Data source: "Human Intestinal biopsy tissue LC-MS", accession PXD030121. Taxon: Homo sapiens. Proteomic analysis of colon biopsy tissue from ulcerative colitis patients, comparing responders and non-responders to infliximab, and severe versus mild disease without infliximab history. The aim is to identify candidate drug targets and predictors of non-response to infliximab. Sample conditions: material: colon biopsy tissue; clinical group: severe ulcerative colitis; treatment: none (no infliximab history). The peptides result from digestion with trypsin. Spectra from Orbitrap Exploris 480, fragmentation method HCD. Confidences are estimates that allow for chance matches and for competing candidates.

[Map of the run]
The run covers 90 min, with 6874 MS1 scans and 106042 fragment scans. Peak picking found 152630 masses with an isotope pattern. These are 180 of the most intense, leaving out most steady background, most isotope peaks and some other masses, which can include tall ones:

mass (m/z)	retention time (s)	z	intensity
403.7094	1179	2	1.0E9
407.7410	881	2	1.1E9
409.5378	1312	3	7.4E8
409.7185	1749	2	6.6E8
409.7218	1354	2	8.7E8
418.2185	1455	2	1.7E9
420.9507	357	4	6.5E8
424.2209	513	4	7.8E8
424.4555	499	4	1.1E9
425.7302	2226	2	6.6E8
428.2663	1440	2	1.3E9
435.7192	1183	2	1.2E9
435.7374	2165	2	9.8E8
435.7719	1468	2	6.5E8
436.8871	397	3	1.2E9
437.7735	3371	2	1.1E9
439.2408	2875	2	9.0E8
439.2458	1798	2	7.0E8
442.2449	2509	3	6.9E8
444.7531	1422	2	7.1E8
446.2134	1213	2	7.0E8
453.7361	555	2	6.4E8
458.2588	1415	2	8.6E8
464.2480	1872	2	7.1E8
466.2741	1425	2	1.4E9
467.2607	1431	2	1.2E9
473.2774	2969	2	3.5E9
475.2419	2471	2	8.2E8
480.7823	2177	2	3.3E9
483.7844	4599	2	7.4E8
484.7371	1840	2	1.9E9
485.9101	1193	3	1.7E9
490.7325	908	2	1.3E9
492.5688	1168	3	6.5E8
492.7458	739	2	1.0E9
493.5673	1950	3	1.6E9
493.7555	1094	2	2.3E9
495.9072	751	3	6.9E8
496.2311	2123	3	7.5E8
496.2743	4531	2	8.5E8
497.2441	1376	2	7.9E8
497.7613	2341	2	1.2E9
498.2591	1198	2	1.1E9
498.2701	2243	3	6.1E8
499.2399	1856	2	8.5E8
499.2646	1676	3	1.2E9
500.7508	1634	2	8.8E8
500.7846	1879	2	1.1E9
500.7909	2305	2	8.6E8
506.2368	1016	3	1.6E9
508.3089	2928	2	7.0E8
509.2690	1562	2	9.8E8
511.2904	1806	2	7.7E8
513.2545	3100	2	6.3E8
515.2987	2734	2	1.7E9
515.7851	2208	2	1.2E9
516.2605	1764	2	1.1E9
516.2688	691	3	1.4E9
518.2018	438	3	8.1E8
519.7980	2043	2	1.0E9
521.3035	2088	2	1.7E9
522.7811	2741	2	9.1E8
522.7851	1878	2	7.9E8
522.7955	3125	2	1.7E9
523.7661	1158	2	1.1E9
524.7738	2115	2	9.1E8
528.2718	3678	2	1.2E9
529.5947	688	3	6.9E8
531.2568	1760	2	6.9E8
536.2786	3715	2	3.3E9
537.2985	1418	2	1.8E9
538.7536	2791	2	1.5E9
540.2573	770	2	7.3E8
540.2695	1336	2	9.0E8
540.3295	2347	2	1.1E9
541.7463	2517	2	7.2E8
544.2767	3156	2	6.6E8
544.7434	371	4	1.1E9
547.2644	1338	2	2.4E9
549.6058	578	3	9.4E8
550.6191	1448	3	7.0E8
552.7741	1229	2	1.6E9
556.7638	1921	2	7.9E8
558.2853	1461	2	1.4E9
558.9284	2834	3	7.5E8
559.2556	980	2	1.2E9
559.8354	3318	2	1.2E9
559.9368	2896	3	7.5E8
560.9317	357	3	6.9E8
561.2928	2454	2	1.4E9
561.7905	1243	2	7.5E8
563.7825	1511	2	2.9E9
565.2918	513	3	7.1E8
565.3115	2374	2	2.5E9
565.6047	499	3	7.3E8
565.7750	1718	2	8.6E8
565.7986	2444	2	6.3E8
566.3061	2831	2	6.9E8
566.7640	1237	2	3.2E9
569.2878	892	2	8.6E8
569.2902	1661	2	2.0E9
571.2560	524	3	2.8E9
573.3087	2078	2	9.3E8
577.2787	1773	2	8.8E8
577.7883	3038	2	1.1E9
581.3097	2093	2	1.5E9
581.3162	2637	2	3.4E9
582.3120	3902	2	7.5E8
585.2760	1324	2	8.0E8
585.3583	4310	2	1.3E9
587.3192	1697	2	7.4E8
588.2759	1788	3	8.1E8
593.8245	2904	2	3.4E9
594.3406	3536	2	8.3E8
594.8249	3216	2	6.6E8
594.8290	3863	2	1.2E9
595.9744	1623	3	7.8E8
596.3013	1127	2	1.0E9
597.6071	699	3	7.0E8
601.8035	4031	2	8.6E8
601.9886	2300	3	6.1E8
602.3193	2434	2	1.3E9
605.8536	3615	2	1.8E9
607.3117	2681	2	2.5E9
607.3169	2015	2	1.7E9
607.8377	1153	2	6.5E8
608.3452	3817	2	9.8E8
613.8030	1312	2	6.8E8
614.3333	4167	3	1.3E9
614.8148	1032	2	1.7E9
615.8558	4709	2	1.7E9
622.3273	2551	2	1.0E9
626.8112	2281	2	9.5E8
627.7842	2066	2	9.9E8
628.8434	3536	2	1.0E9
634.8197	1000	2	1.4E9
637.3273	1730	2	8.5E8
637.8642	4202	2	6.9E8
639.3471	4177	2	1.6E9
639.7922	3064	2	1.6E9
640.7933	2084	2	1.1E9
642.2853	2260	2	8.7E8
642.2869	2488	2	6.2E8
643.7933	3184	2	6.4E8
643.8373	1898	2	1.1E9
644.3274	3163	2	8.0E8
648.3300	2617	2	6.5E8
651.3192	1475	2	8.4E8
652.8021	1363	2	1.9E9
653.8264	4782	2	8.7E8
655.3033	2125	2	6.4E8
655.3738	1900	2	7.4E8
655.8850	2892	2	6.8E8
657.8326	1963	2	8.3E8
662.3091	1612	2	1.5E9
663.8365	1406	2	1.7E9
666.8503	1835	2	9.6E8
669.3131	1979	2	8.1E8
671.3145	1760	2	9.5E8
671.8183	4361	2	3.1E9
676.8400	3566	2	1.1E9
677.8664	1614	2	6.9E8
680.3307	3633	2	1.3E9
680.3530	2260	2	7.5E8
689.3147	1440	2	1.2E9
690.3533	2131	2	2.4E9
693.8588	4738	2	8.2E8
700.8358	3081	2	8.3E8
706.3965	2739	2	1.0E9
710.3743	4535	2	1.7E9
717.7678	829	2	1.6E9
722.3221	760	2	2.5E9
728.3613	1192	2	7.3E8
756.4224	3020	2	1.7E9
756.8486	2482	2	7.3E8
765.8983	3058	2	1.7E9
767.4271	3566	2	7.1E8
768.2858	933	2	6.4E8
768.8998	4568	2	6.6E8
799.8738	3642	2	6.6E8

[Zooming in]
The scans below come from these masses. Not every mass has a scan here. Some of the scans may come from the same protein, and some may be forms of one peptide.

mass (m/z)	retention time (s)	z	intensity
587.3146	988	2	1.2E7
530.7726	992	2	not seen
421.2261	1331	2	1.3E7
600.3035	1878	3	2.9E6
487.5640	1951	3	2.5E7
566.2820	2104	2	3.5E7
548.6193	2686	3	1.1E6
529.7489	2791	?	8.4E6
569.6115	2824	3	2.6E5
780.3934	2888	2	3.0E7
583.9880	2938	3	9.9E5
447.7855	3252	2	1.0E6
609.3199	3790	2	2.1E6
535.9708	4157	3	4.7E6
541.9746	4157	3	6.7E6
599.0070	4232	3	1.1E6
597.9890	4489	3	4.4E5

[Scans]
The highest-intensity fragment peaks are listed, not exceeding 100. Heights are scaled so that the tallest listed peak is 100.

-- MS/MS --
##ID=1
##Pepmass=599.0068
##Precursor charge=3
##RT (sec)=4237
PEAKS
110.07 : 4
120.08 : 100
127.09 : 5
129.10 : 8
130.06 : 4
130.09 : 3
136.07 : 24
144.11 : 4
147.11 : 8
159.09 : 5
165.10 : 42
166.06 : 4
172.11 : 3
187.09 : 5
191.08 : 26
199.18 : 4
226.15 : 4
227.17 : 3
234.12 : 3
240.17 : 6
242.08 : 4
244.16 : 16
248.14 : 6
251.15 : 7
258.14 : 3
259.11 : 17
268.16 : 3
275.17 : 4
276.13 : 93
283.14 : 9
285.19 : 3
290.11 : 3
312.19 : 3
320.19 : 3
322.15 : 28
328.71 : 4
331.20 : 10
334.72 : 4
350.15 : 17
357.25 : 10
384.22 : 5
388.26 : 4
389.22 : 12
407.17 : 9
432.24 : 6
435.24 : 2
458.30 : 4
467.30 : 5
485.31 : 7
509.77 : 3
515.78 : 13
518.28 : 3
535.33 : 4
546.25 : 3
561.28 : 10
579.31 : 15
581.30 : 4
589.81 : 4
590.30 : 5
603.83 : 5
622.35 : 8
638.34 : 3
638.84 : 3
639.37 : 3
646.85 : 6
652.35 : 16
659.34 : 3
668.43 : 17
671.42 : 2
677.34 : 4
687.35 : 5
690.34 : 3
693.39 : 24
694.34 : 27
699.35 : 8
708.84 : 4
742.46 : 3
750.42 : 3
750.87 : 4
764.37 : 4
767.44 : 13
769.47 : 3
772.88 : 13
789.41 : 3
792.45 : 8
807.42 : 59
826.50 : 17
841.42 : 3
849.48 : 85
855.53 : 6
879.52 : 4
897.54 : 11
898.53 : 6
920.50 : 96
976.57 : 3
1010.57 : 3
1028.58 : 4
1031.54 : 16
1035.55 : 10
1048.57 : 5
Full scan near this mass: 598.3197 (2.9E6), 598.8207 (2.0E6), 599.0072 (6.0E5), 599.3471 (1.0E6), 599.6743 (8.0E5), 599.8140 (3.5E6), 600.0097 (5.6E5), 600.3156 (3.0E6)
Peaks accounted for:
y1: 147.11
y3: 357.25
y4: 458.30
y6: 668.43
y6 2+: 334.72
y7: 769.47
y8: 826.50
y9: 897.54
y10: 1028.58
b2: 285.19
b4: 485.31
b6: 639.37
b6 2+: 320.19
b7: 767.44
b7 2+: 384.22
y1-H2O: 129.10
y1-NH3: 130.09
y9-H2O: 879.52
y10-H2O: 1010.57
y13-H2O 2+: 646.85
b2-NH3: 268.16
b4-H2O: 467.30
b6-NH3: 622.35
b7-NH3: 750.42
a1: 144.11
Peptide: K(carb)ISLPGQMAGTPITPLK - 0.35 or none of these - 0.65
Protein: Golgi reassembly-stacking protein 2 (GORASP2, Q9H8Y8), if the peptide is right

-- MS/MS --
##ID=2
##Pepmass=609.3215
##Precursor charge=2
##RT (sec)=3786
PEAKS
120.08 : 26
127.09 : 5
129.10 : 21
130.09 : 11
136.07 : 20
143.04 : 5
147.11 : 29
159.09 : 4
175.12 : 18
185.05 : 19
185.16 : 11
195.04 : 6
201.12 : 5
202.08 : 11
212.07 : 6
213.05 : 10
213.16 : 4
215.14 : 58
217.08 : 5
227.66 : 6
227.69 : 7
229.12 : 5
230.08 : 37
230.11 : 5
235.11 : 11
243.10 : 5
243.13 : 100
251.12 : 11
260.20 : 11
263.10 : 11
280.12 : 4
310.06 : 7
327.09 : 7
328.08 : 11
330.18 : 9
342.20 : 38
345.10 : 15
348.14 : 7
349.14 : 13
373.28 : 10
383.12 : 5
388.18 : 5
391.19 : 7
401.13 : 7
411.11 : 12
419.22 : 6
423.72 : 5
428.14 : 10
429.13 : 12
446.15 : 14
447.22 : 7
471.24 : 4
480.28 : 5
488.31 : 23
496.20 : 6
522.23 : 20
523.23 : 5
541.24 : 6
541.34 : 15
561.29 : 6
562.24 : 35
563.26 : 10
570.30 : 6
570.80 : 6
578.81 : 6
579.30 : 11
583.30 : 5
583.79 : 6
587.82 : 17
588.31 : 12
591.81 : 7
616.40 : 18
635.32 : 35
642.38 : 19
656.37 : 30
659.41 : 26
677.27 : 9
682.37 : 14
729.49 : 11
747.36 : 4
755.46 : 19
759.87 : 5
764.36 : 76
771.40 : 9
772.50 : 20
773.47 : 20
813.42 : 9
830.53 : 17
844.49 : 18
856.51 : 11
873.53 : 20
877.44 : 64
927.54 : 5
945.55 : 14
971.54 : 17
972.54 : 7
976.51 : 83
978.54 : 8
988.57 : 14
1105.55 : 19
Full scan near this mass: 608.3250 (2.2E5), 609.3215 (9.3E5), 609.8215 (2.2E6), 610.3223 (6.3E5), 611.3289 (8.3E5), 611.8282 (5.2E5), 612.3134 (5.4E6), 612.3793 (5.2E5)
Peaks accounted for:
y1: 147.11
y2: 260.20
y3: 373.28
y4: 488.31
y5: 659.41
y7: 873.53
y8: 988.57
b2: 230.08
b3: 345.10
b4: 446.15
y1-H2O: 129.10
y1-NH3: 130.09
y5-NH3: 642.38
y6-NH3: 755.46
y7-NH3: 856.51
y8-NH3: 971.54
b2-H2O: 212.07
b2-NH3: 213.05
b3-H2O: 327.09
b3-NH3: 328.08
b4-H2O: 428.14
b4-NH3: 429.13
a2: 202.08
internal-DLL: 342.20
Peptide: DNDTLK(carb)DLLK - 0.90
Protein: Golgi reassembly-stacking protein 2 (GORASP2, Q9H8Y8)

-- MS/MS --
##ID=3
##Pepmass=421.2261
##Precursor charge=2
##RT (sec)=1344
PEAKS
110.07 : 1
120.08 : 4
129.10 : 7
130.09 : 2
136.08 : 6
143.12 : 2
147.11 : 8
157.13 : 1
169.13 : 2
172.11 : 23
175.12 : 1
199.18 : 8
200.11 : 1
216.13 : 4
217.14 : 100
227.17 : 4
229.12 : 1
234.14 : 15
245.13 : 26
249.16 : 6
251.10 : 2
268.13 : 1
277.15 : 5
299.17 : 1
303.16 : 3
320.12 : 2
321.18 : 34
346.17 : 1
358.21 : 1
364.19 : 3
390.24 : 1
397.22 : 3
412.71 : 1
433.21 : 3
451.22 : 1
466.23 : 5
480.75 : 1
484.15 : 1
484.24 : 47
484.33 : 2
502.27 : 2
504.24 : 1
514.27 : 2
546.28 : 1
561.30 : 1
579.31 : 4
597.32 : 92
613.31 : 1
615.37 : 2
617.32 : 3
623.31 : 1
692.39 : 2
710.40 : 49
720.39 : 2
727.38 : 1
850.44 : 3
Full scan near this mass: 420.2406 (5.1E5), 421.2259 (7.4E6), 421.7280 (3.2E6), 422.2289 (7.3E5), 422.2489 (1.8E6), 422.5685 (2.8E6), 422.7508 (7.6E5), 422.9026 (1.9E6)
Peaks accounted for:
y1: 147.11
y2: 234.14
y3: 321.18
y4: 484.24
y5: 597.32
y5 2+: 299.17
y6: 710.40
b2: 245.13
b3: 358.21
y1-H2O: 129.10
y1-NH3: 130.09
y2-H2O: 216.13
y3-H2O: 303.16
y4-H2O: 466.23
y5-H2O: 579.31
y6-H2O: 692.39
a2: 217.14
precursor-NH3 2+: 412.71
internal-LI-CO: 199.18
internal-LI: 227.17
internal-IY-CO: 249.16
internal-YS: 251.10
internal-IY: 277.15
internal-IYS-H2O: 346.17
internal-IYS: 364.19
internal-IYSS: 451.22
imm(Y): 136.08
Peptide: MLIYSSK - 0.98
Protein: Golgi reassembly-stacking protein 2 (GORASP2, Q9H8Y8) (or a close relative)

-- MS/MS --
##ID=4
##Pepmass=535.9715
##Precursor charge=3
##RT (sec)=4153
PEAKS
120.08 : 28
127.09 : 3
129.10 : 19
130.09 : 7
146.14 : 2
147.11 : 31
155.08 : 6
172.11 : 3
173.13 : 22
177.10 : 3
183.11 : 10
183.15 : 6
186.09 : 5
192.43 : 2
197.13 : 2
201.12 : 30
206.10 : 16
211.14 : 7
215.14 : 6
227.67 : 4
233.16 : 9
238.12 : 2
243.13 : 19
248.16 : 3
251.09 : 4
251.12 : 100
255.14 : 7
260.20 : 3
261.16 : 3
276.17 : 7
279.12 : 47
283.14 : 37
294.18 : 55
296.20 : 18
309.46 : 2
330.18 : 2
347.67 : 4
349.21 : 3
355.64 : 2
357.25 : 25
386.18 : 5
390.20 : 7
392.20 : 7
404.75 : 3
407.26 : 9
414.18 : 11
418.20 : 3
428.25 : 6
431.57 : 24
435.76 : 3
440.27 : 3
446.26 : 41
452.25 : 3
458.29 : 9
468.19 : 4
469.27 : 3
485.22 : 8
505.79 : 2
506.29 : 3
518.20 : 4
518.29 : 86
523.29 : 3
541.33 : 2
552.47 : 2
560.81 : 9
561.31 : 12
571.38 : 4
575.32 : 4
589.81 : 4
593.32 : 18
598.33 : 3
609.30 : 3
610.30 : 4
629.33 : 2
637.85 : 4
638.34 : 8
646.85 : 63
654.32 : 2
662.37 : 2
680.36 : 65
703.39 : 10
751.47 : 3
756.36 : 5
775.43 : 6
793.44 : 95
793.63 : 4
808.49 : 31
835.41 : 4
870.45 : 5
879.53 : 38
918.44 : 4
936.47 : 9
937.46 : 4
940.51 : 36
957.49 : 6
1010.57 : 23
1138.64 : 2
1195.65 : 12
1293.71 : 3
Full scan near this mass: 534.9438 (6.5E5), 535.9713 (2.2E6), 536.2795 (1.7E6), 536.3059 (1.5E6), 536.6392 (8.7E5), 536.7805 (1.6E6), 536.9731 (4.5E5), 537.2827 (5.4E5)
Peaks accounted for:
y1: 147.11
y2: 260.20
y3: 357.25
y4: 458.29
y5: 571.38
y7: 751.47
y8: 808.49
y8 2+: 404.75
y9: 879.53
y9 2+: 440.27
y10: 1010.57
y10 2+: 505.79
y12: 1195.65
y12 2+: 598.33
y13 2+: 646.85
y13 3+: 431.57
y14 2+: 703.39
y14 3+: 469.27
b2: 201.12
y1-H2O: 129.10
y1-NH3: 130.09
y11-H2O 2+: 560.81
y11-NH3 2+: 561.31
y12-NH3 2+: 589.81
y13-H2O 2+: 637.85
y13-NH3 2+: 638.34
b2-H2O: 183.11
b3-H2O: 296.20
a2: 173.13
internal-T(-h2o)PI-H2O: 276.17
internal-PGQ: 283.14
internal-T(-h2o)PI: 294.18
internal-PGQM: 414.18
internal-PGQMA: 485.22
y10 2+ M+1: 506.29
Peptide: ISLPGQMAGT(-h2o)PITPLK - 0.85 or none of these - 0.15
Protein: Golgi reassembly-stacking protein 2 (GORASP2, Q9H8Y8)

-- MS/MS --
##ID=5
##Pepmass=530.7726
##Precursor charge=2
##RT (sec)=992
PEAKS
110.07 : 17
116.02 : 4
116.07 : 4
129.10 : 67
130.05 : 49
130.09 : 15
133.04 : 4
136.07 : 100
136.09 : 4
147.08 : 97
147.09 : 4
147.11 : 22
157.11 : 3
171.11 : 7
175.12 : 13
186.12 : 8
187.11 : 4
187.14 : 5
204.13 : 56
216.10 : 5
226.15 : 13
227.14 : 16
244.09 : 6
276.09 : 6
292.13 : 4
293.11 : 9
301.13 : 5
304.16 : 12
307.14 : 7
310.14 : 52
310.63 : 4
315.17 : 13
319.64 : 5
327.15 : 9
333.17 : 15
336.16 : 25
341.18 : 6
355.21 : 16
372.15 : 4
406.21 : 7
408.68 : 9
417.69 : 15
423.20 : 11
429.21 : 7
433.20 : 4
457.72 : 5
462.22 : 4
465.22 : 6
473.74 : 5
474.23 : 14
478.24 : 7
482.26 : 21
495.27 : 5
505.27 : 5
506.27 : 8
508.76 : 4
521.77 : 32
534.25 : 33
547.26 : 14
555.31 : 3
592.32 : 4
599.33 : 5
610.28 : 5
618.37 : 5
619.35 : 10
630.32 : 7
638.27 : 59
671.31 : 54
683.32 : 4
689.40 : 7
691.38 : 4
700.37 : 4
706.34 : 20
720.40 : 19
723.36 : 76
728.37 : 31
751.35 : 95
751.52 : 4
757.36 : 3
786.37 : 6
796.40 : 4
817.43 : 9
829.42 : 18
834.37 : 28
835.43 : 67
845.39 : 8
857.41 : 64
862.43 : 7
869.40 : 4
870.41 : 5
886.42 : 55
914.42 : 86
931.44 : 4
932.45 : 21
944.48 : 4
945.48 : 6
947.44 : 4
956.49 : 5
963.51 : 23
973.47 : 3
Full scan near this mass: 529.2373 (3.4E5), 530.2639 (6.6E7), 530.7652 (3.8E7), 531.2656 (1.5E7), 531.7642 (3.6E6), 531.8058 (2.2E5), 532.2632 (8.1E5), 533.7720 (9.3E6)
Peaks accounted for:
y1: 147.11
y2: 204.13
y3: 333.17
y4: 462.22
y6: 706.34
b3: 355.21
b5: 599.33
b6: 728.37
b7: 857.41
b7 2+: 429.21
b8 2+: 457.72
y1-H2O: 129.10
y1-NH3: 130.09
y2-H2O: 186.12
y2-NH3: 187.11
y3-H2O: 315.17
a2: 171.11
a6: 700.37
a7: 829.42
precursor-H2O 2+: 521.77
Peptide: PTRPFEEGK - 0.99
Protein: Golgi reassembly-stacking protein 2 (GORASP2, Q9H8Y8)

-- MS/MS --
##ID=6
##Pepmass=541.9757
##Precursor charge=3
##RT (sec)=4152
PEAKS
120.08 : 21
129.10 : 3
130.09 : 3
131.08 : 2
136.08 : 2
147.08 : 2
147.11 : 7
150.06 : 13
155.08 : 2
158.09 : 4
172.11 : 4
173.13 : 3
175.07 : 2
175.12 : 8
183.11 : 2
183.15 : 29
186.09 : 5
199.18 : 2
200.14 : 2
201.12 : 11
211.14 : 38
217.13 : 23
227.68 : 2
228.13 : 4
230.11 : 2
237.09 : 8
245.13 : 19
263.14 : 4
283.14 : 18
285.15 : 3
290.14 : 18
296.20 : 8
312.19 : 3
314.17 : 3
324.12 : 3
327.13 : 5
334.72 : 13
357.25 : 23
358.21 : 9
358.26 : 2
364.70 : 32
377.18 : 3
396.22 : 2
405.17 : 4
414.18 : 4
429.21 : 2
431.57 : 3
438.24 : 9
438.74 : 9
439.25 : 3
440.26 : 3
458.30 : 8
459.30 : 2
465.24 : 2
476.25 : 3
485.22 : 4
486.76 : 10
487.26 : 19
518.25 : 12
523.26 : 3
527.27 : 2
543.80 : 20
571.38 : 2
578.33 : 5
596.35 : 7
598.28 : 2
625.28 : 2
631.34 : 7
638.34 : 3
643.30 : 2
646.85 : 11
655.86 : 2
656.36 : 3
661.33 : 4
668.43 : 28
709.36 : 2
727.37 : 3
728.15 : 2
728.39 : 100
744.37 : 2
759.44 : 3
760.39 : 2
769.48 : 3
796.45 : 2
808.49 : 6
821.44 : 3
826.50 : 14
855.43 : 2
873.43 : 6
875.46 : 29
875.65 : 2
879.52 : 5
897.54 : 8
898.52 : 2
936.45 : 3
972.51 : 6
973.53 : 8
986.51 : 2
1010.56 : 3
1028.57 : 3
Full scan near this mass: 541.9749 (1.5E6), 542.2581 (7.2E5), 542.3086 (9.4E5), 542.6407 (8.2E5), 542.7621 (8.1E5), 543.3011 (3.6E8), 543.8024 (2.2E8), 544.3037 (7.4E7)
Compared with scan 4, this peptide measures about 18.01 Da heavier. Recurring here: that scan's b2, y1, y3, y4 and y5. Shifted by that mass, divided by the ion's charge: scan 4's y7 to 769.48, y8 to 826.50, y9 to 897.54, y10 to 1028.57, y13 2+ to 655.86.
Peaks accounted for:
y1: 147.11
y3: 357.25
y4: 458.30
y5: 571.38
y6: 668.43
y6 2+: 334.72
y7: 769.48
y8: 826.50
y9: 897.54
y10: 1028.57
y13 2+: 655.86
b2: 201.12
b6: 596.35
b7: 727.37
b9: 855.43
y1-H2O: 129.10
y1-NH3: 130.09
y8-H2O: 808.49
y9-H2O: 879.52
y9-H2O 2+: 440.26
y10-H2O: 1010.56
y13-H2O 2+: 646.85
b2-H2O: 183.11
b3-H2O: 296.20
b6-H2O: 578.33
b7-H2O: 709.36
a2: 173.13
internal-AGT: 230.11
internal-PGQ: 283.14
internal-TPI: 312.19
internal-LPGQ: 396.22
internal-PGQM: 414.18
internal-PGQMA: 485.22
Peptide: ISLPGQMAGTPITPLK - 0.99
Protein: Golgi reassembly-stacking protein 2 (GORASP2, Q9H8Y8)

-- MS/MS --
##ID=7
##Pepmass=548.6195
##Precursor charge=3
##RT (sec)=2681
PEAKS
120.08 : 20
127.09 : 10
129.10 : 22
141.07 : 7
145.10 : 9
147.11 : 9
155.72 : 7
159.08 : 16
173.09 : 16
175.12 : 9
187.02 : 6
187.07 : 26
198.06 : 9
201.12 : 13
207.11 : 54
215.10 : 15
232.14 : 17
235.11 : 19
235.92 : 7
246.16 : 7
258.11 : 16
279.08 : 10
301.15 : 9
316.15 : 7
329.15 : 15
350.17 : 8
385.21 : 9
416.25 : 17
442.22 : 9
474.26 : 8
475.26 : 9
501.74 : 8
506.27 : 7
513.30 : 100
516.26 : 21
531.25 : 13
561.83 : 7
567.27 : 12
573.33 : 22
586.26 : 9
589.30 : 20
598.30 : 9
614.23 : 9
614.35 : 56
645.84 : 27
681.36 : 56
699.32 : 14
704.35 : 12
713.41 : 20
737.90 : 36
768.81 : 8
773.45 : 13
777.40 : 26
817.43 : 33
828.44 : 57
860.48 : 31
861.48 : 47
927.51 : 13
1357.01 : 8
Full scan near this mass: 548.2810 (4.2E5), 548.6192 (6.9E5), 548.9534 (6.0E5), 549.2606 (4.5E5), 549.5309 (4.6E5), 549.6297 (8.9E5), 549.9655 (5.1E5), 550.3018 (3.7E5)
Peaks accounted for:
y1: 147.11
y4: 416.25
y5: 513.30
y6: 614.35
y7: 713.41
y8: 828.44
y9: 927.51
b2: 187.07
b3: 258.11
b4: 329.15
y1-H2O: 129.10
y2-NH3: 201.12
y10-NH3 2+: 506.27
b8-H2O: 699.32
a2: 159.08
a4: 301.15
internal-TVD: 316.15
Peptide: ADAASSLTVDVTPPTAK - 0.99
Protein: Golgi reassembly-stacking protein 2 (GORASP2, Q9H8Y8)

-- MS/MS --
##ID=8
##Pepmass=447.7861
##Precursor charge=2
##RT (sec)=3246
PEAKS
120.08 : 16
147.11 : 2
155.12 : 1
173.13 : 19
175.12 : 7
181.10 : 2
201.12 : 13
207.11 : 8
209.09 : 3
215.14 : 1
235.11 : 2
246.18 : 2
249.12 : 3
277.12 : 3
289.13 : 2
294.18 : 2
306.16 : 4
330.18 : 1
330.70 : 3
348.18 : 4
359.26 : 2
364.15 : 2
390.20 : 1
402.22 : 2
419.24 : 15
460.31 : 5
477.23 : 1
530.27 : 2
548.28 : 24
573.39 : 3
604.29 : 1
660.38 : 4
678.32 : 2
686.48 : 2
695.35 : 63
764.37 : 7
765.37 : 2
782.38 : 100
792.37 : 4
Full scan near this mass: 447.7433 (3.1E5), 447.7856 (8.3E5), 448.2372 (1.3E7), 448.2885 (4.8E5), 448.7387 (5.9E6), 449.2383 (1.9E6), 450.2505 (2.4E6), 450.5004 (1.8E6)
Peaks accounted for:
y1: 147.11
y2: 246.18
y3: 359.26
y4: 460.31
y5: 573.39
y6: 686.48
b2: 209.09
a2: 181.10
a3: 294.18
Peptide: (pyro)-EPLLTLVK - 0.40 or none of these - 0.60
Protein: 26S proteasome non-ATPase regulatory subunit 2 (PSMD2, Q13200), if the peptide is right

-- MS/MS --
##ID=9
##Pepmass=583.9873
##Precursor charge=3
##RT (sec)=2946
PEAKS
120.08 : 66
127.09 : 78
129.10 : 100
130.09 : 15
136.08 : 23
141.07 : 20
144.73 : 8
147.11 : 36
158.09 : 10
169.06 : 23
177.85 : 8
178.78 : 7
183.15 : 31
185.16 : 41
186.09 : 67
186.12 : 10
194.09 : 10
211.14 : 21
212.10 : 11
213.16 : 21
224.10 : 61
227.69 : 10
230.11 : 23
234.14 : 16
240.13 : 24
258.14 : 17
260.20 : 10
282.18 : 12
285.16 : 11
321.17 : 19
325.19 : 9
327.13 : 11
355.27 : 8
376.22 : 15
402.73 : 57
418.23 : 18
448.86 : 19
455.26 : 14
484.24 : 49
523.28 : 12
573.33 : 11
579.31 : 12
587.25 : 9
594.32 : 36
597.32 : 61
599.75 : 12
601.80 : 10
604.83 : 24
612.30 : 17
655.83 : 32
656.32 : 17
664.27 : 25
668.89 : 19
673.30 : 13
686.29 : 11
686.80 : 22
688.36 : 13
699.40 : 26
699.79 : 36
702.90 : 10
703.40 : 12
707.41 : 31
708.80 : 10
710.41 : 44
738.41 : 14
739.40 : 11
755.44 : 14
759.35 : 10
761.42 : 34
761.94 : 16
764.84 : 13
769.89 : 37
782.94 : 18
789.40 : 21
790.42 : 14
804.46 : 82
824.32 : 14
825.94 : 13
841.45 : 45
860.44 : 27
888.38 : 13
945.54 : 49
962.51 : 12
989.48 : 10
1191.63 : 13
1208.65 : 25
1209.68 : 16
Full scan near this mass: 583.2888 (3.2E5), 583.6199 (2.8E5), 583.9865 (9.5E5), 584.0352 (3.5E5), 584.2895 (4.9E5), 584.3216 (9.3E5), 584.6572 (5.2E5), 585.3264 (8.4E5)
Against scan 3, this peptide measures about 908.50 Da heavier. Shared peaks include scan 3's y1, y2, y3, y4, y5 and y6.
Peaks accounted for:
y1: 147.11
y2: 234.14
y3: 321.17
y4: 484.24
y5: 597.32
y6: 710.41
y7: 841.45
y10: 1208.65
y10 2+: 604.83
y11 2+: 668.89
y13 2+: 782.94
b2: 186.09
b3: 285.16
b7: 738.41
b8 2+: 455.26
y1-H2O: 129.10
y1-NH3: 130.09
y5-H2O: 579.31
y10-NH3: 1191.63
b2-NH3: 169.06
a2: 158.09
imm(Y): 136.08
Peptide: ANVEKPVK(carb)MLIYSSK - 0.90
Protein: Golgi reassembly-stacking protein 2 (GORASP2, Q9H8Y8)

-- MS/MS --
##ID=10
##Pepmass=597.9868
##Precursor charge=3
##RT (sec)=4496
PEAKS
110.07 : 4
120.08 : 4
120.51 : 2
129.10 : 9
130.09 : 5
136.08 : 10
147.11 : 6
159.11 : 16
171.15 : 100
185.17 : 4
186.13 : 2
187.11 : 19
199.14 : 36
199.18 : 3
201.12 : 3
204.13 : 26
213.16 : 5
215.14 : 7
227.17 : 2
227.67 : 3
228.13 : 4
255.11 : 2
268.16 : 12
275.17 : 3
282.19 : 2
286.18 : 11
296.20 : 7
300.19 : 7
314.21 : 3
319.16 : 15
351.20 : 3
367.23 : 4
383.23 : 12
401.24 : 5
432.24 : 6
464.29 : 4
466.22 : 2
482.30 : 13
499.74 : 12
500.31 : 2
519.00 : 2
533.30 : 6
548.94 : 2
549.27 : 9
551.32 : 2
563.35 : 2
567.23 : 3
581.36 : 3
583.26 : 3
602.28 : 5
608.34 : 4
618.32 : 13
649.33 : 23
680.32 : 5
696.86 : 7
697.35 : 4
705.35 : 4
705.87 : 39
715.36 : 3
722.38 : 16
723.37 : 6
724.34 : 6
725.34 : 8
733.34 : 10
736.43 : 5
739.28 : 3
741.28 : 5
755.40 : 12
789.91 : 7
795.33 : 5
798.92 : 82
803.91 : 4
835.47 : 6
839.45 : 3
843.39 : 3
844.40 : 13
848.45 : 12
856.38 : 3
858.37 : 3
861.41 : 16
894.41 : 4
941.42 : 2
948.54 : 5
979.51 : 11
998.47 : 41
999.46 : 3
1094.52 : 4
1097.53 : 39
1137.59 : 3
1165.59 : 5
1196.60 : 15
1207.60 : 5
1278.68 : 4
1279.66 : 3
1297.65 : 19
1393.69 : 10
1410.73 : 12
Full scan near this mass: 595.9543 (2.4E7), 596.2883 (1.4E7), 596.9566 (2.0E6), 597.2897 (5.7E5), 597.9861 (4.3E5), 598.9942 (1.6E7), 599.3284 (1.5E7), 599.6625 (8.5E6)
Peaks accounted for:
y1: 147.11
y2: 275.17
y4: 551.32
y5: 608.34
y6: 722.38
y7: 835.47
y8: 948.54
b5: 602.28
b6: 715.36
b7: 844.40
y1-H2O: 129.10
y1-NH3: 130.09
y4-H2O: 533.30
y6-NH3: 705.35
b6-H2O: 697.35
imm(Y): 136.08
Peptide: TK(carb)EEALELINGYIQK - 0.25 or (carb)-TKEEALELINGYIQK - 0.15 or none of these - 0.60
The fragments leave the site open.
Protein: Peptidyl-prolyl cis-trans isomerase NIMA-interacting 1 (PIN1, Q13526), if the peptide is right

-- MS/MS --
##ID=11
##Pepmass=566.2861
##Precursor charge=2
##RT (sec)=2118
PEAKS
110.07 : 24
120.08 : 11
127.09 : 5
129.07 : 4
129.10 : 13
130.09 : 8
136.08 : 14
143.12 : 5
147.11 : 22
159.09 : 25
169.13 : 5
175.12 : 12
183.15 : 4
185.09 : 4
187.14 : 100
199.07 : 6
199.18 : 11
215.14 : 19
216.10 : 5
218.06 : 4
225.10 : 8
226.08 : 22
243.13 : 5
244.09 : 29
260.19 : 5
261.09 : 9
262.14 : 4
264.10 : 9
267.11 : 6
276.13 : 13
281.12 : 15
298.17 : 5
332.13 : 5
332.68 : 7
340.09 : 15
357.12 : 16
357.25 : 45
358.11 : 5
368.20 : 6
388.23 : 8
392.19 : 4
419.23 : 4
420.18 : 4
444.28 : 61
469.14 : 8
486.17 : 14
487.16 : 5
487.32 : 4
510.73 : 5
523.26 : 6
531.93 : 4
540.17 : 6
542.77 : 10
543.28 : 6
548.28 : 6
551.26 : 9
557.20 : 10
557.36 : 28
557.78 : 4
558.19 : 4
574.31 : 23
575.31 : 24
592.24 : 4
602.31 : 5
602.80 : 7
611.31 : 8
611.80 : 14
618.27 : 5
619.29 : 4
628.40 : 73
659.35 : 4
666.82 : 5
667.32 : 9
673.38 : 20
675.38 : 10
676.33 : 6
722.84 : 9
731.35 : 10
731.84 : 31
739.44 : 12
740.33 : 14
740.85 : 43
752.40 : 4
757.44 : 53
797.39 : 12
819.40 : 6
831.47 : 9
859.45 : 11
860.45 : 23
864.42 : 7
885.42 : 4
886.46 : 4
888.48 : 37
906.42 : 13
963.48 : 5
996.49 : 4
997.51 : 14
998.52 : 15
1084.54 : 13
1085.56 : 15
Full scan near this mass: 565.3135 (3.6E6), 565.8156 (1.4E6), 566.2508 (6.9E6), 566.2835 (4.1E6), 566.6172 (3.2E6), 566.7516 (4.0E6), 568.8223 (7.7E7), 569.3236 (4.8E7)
Peaks accounted for:
y1: 147.11
y2: 260.19
y3: 357.25
y4: 444.28
y5: 557.36
y6: 628.40
y7: 757.44
y8: 888.48
b2: 244.09
y1-H2O: 129.10
y1-NH3: 130.09
b2-H2O: 226.08
b3-H2O: 357.12
b3-NH3: 358.11
b4-H2O: 486.17
b5-H2O: 557.20
b5-NH3: 558.19
a2: 216.10
internal-ISP: 298.17
internal-MEA: 332.13
Peptide: ENMEAISPLK - 0.99
Protein: Actin-like protein 6A (ACTL6A, O96019)

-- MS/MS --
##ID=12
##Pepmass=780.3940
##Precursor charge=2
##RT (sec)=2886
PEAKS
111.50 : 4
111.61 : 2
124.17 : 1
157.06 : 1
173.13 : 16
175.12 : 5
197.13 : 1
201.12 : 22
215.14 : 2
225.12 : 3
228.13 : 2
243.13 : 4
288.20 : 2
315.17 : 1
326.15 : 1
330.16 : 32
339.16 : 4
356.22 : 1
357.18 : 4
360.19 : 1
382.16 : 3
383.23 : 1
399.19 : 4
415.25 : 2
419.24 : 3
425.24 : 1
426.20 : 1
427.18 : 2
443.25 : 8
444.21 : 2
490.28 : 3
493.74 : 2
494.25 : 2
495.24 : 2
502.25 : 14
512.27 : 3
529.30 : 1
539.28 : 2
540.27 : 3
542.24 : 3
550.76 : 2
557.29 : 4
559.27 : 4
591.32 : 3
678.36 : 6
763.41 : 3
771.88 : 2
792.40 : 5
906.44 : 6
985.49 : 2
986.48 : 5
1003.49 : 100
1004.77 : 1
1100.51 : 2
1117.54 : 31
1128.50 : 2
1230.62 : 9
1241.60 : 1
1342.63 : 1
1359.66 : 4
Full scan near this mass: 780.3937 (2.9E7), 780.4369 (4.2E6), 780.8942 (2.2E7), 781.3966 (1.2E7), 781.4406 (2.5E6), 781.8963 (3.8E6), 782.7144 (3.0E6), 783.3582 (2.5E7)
Peaks accounted for:
y1: 175.12
y2: 288.20
y3: 419.24
y4: 490.28
y5: 591.32
y6: 678.36
y7: 792.40
y8: 906.44
y9: 1003.49
y9 2+: 502.25
y10: 1117.54
y10 2+: 559.27
y11: 1230.62
y12: 1359.66
b2: 201.12
b3: 330.16
b4: 443.25
b5: 557.29
y9-H2O: 985.49
y9-NH3 2+: 493.74
y10-NH3: 1100.51
y10-NH3 2+: 550.76
y12-NH3: 1342.63
b4-H2O: 425.24
b5-H2O: 539.28
b5-NH3: 540.27
a2: 173.13
a4: 415.25
a5: 529.30
precursor-NH3 2+: 771.88
internal-LE-CO: 215.14
internal-LE-H2O: 225.12
internal-LN: 228.13
internal-LE: 243.13
internal-NPN: 326.15
internal-ELN-H2O: 339.16
internal-LEL: 356.22
internal-ELN: 357.18
Peptide: SLELNPNNSTAMLR - 0.99
Protein: Protein SGT1 homolog (SUGT1, Q9Y2Z0)

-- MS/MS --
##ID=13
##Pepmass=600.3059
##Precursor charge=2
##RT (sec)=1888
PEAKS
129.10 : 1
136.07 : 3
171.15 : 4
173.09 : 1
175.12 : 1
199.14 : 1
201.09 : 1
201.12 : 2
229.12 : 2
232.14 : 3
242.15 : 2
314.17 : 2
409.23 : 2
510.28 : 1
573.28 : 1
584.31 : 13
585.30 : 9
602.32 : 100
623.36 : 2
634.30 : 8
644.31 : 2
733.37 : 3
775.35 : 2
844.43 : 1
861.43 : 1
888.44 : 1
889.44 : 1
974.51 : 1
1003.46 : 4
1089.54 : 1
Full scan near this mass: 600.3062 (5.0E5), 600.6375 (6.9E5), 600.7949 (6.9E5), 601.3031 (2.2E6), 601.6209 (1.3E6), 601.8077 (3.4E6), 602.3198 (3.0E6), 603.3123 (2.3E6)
Peaks accounted for: nothing assigned
Peptide: none found
Several fragments fit a peptide of similar m/z: VVDLMAHMASK [z=2] - b2 199.14, b3 314.17, y5 573.28, y6 644.31, y8 888.44, y9 1003.46

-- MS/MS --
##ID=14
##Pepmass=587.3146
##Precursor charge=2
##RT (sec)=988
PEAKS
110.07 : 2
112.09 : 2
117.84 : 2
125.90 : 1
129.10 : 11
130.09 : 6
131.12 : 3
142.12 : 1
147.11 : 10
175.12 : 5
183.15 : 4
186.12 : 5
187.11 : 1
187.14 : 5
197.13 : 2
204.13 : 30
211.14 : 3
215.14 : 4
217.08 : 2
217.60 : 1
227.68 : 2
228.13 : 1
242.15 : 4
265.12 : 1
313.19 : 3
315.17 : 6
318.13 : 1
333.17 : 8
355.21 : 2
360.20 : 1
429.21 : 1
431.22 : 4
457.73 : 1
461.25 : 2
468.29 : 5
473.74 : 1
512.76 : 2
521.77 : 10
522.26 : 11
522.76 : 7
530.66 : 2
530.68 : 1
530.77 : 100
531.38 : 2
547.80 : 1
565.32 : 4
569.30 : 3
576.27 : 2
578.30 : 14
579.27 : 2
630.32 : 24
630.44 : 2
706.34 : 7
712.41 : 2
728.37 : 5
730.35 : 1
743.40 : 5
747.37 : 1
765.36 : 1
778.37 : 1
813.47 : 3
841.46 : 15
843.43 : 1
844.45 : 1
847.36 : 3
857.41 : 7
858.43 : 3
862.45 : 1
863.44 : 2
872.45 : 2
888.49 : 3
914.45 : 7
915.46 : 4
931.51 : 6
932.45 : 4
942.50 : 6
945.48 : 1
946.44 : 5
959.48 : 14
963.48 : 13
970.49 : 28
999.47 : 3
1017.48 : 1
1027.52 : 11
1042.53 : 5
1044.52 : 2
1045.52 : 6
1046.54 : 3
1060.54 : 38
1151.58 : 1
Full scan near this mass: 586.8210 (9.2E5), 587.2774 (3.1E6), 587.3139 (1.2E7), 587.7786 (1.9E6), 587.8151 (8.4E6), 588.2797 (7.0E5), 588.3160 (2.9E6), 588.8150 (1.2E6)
Compared with scan 5, the neutral mass is about 113.08 Da heavier. The peaks in common include that scan's y1, y2, y3 and y6. Shifted by that mass: scan 5's b3 to 468.29 (b4 here), b5 to 712.41 (b6 here), b6 to 841.46 (b7 here), b7 to 970.49 (b8 here).
Peaks accounted for:
y1: 147.11
y2: 204.13
y3: 333.17
y6: 706.34
y8: 963.48
y9: 1060.54
y9 2+: 530.77
b2: 211.14
b4: 468.29
b6: 712.41
b7: 841.46
b8: 970.49
b9: 1027.52
y1-H2O: 129.10
y1-NH3: 130.09
y2-H2O: 186.12
y2-NH3: 187.11
y3-H2O: 315.17
y8-H2O: 945.48
y9-H2O: 1042.53
y9-H2O 2+: 521.77
y9-NH3 2+: 522.26
a2: 183.15
a8: 942.50
internal-PTR: 355.21
internal-PTRPFE: 728.37
imm(R-NH3): 112.09
Peptide: IPTRPFEEGK - 0.99
Protein: Golgi reassembly-stacking protein 2 (GORASP2, Q9H8Y8)
Likely co-fragmented peptide: ITSEIPQTER [z=2] - y1 175.12, b2 215.14, y5 630.32, y6 743.40, y7 872.45, y8 959.48

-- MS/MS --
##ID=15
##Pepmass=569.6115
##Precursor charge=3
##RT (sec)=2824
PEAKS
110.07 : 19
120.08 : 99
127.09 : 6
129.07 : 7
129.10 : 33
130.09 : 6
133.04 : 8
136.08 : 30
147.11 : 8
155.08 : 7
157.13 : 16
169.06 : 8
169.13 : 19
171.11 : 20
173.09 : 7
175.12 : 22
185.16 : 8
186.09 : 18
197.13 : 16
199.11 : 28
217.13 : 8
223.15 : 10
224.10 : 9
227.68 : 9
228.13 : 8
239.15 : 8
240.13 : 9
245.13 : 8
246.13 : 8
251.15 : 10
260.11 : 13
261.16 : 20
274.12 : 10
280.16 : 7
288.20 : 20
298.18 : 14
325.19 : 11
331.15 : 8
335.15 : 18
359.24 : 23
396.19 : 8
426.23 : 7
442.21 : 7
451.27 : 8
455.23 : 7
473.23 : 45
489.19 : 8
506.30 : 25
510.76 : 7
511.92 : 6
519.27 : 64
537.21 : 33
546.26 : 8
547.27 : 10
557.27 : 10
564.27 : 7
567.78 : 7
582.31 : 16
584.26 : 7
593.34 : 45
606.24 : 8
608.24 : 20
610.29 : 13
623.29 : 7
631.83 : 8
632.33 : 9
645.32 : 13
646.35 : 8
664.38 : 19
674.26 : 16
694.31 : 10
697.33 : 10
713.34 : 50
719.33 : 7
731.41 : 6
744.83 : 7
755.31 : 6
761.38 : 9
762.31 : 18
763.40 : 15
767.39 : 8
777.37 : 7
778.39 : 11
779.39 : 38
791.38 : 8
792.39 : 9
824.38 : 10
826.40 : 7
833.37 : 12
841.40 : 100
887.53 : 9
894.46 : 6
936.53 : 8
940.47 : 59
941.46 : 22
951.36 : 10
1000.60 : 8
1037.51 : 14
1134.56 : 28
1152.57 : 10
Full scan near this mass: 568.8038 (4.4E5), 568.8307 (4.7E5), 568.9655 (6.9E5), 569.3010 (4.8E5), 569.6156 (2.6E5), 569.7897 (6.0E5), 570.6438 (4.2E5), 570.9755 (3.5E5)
Peaks accounted for:
y1: 175.12
y2: 288.20
y3: 359.24
y4: 506.30
y5: 593.34
y6: 664.38
y7: 779.39
y9: 1037.51
y10: 1134.56
y10 2+: 567.78
y11 2+: 631.83
y13 2+: 761.38
b2: 186.09
b2-NH3: 169.06
imm(F): 120.08
y11 2+ M+1: 632.33
Peptide: GQMQKPFE(-h2o)DASFALR - 0.85 or none of these - 0.15
Protein: Peptidyl-prolyl cis-trans isomerase NIMA-interacting 1 (PIN1, Q13526)

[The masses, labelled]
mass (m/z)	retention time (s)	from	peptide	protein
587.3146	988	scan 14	IPTRPFEEGK	GORASP2
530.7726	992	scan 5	PTRPFEEGK	GORASP2
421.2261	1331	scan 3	MLIYSSK	GORASP2 (or a close relative)
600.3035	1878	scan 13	unassigned	-
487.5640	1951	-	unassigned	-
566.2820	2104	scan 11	ENMEAISPLK	ACTL6A
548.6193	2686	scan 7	ADAASSLTVDVTPPTAK	GORASP2
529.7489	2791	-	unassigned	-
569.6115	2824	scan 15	GQMQKPFE(-h2o)DASFALR	PIN1
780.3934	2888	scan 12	SLELNPNNSTAMLR	SUGT1
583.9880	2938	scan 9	ANVEKPVK(carb)MLIYSSK	GORASP2
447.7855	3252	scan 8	(pyro)-EPLLTLVK (only a guess)	PSMD2, if the peptide is right
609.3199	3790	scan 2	DNDTLK(carb)DLLK	GORASP2
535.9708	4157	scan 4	ISLPGQMAGT(-h2o)PITPLK	GORASP2
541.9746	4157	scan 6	ISLPGQMAGTPITPLK	GORASP2
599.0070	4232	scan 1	K(carb)ISLPGQMAGTPITPLK (only a guess)	GORASP2, if the peptide is right
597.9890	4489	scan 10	TK(carb)EEALELINGYIQK (only a guess)	PIN1, if the peptide is right

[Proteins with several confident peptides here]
- Scans 2, 3, 4, 5, 6, 7, 9 and 14: 7 peptides of Golgi reassembly-stacking protein 2 (GORASP2, Q9H8Y8). These scans cover residues 51-75, 202-211, 213-228 and 404-420 of its 452 residues. 1 of the peptides could also come from a close relative. Scan 1 may belong here too.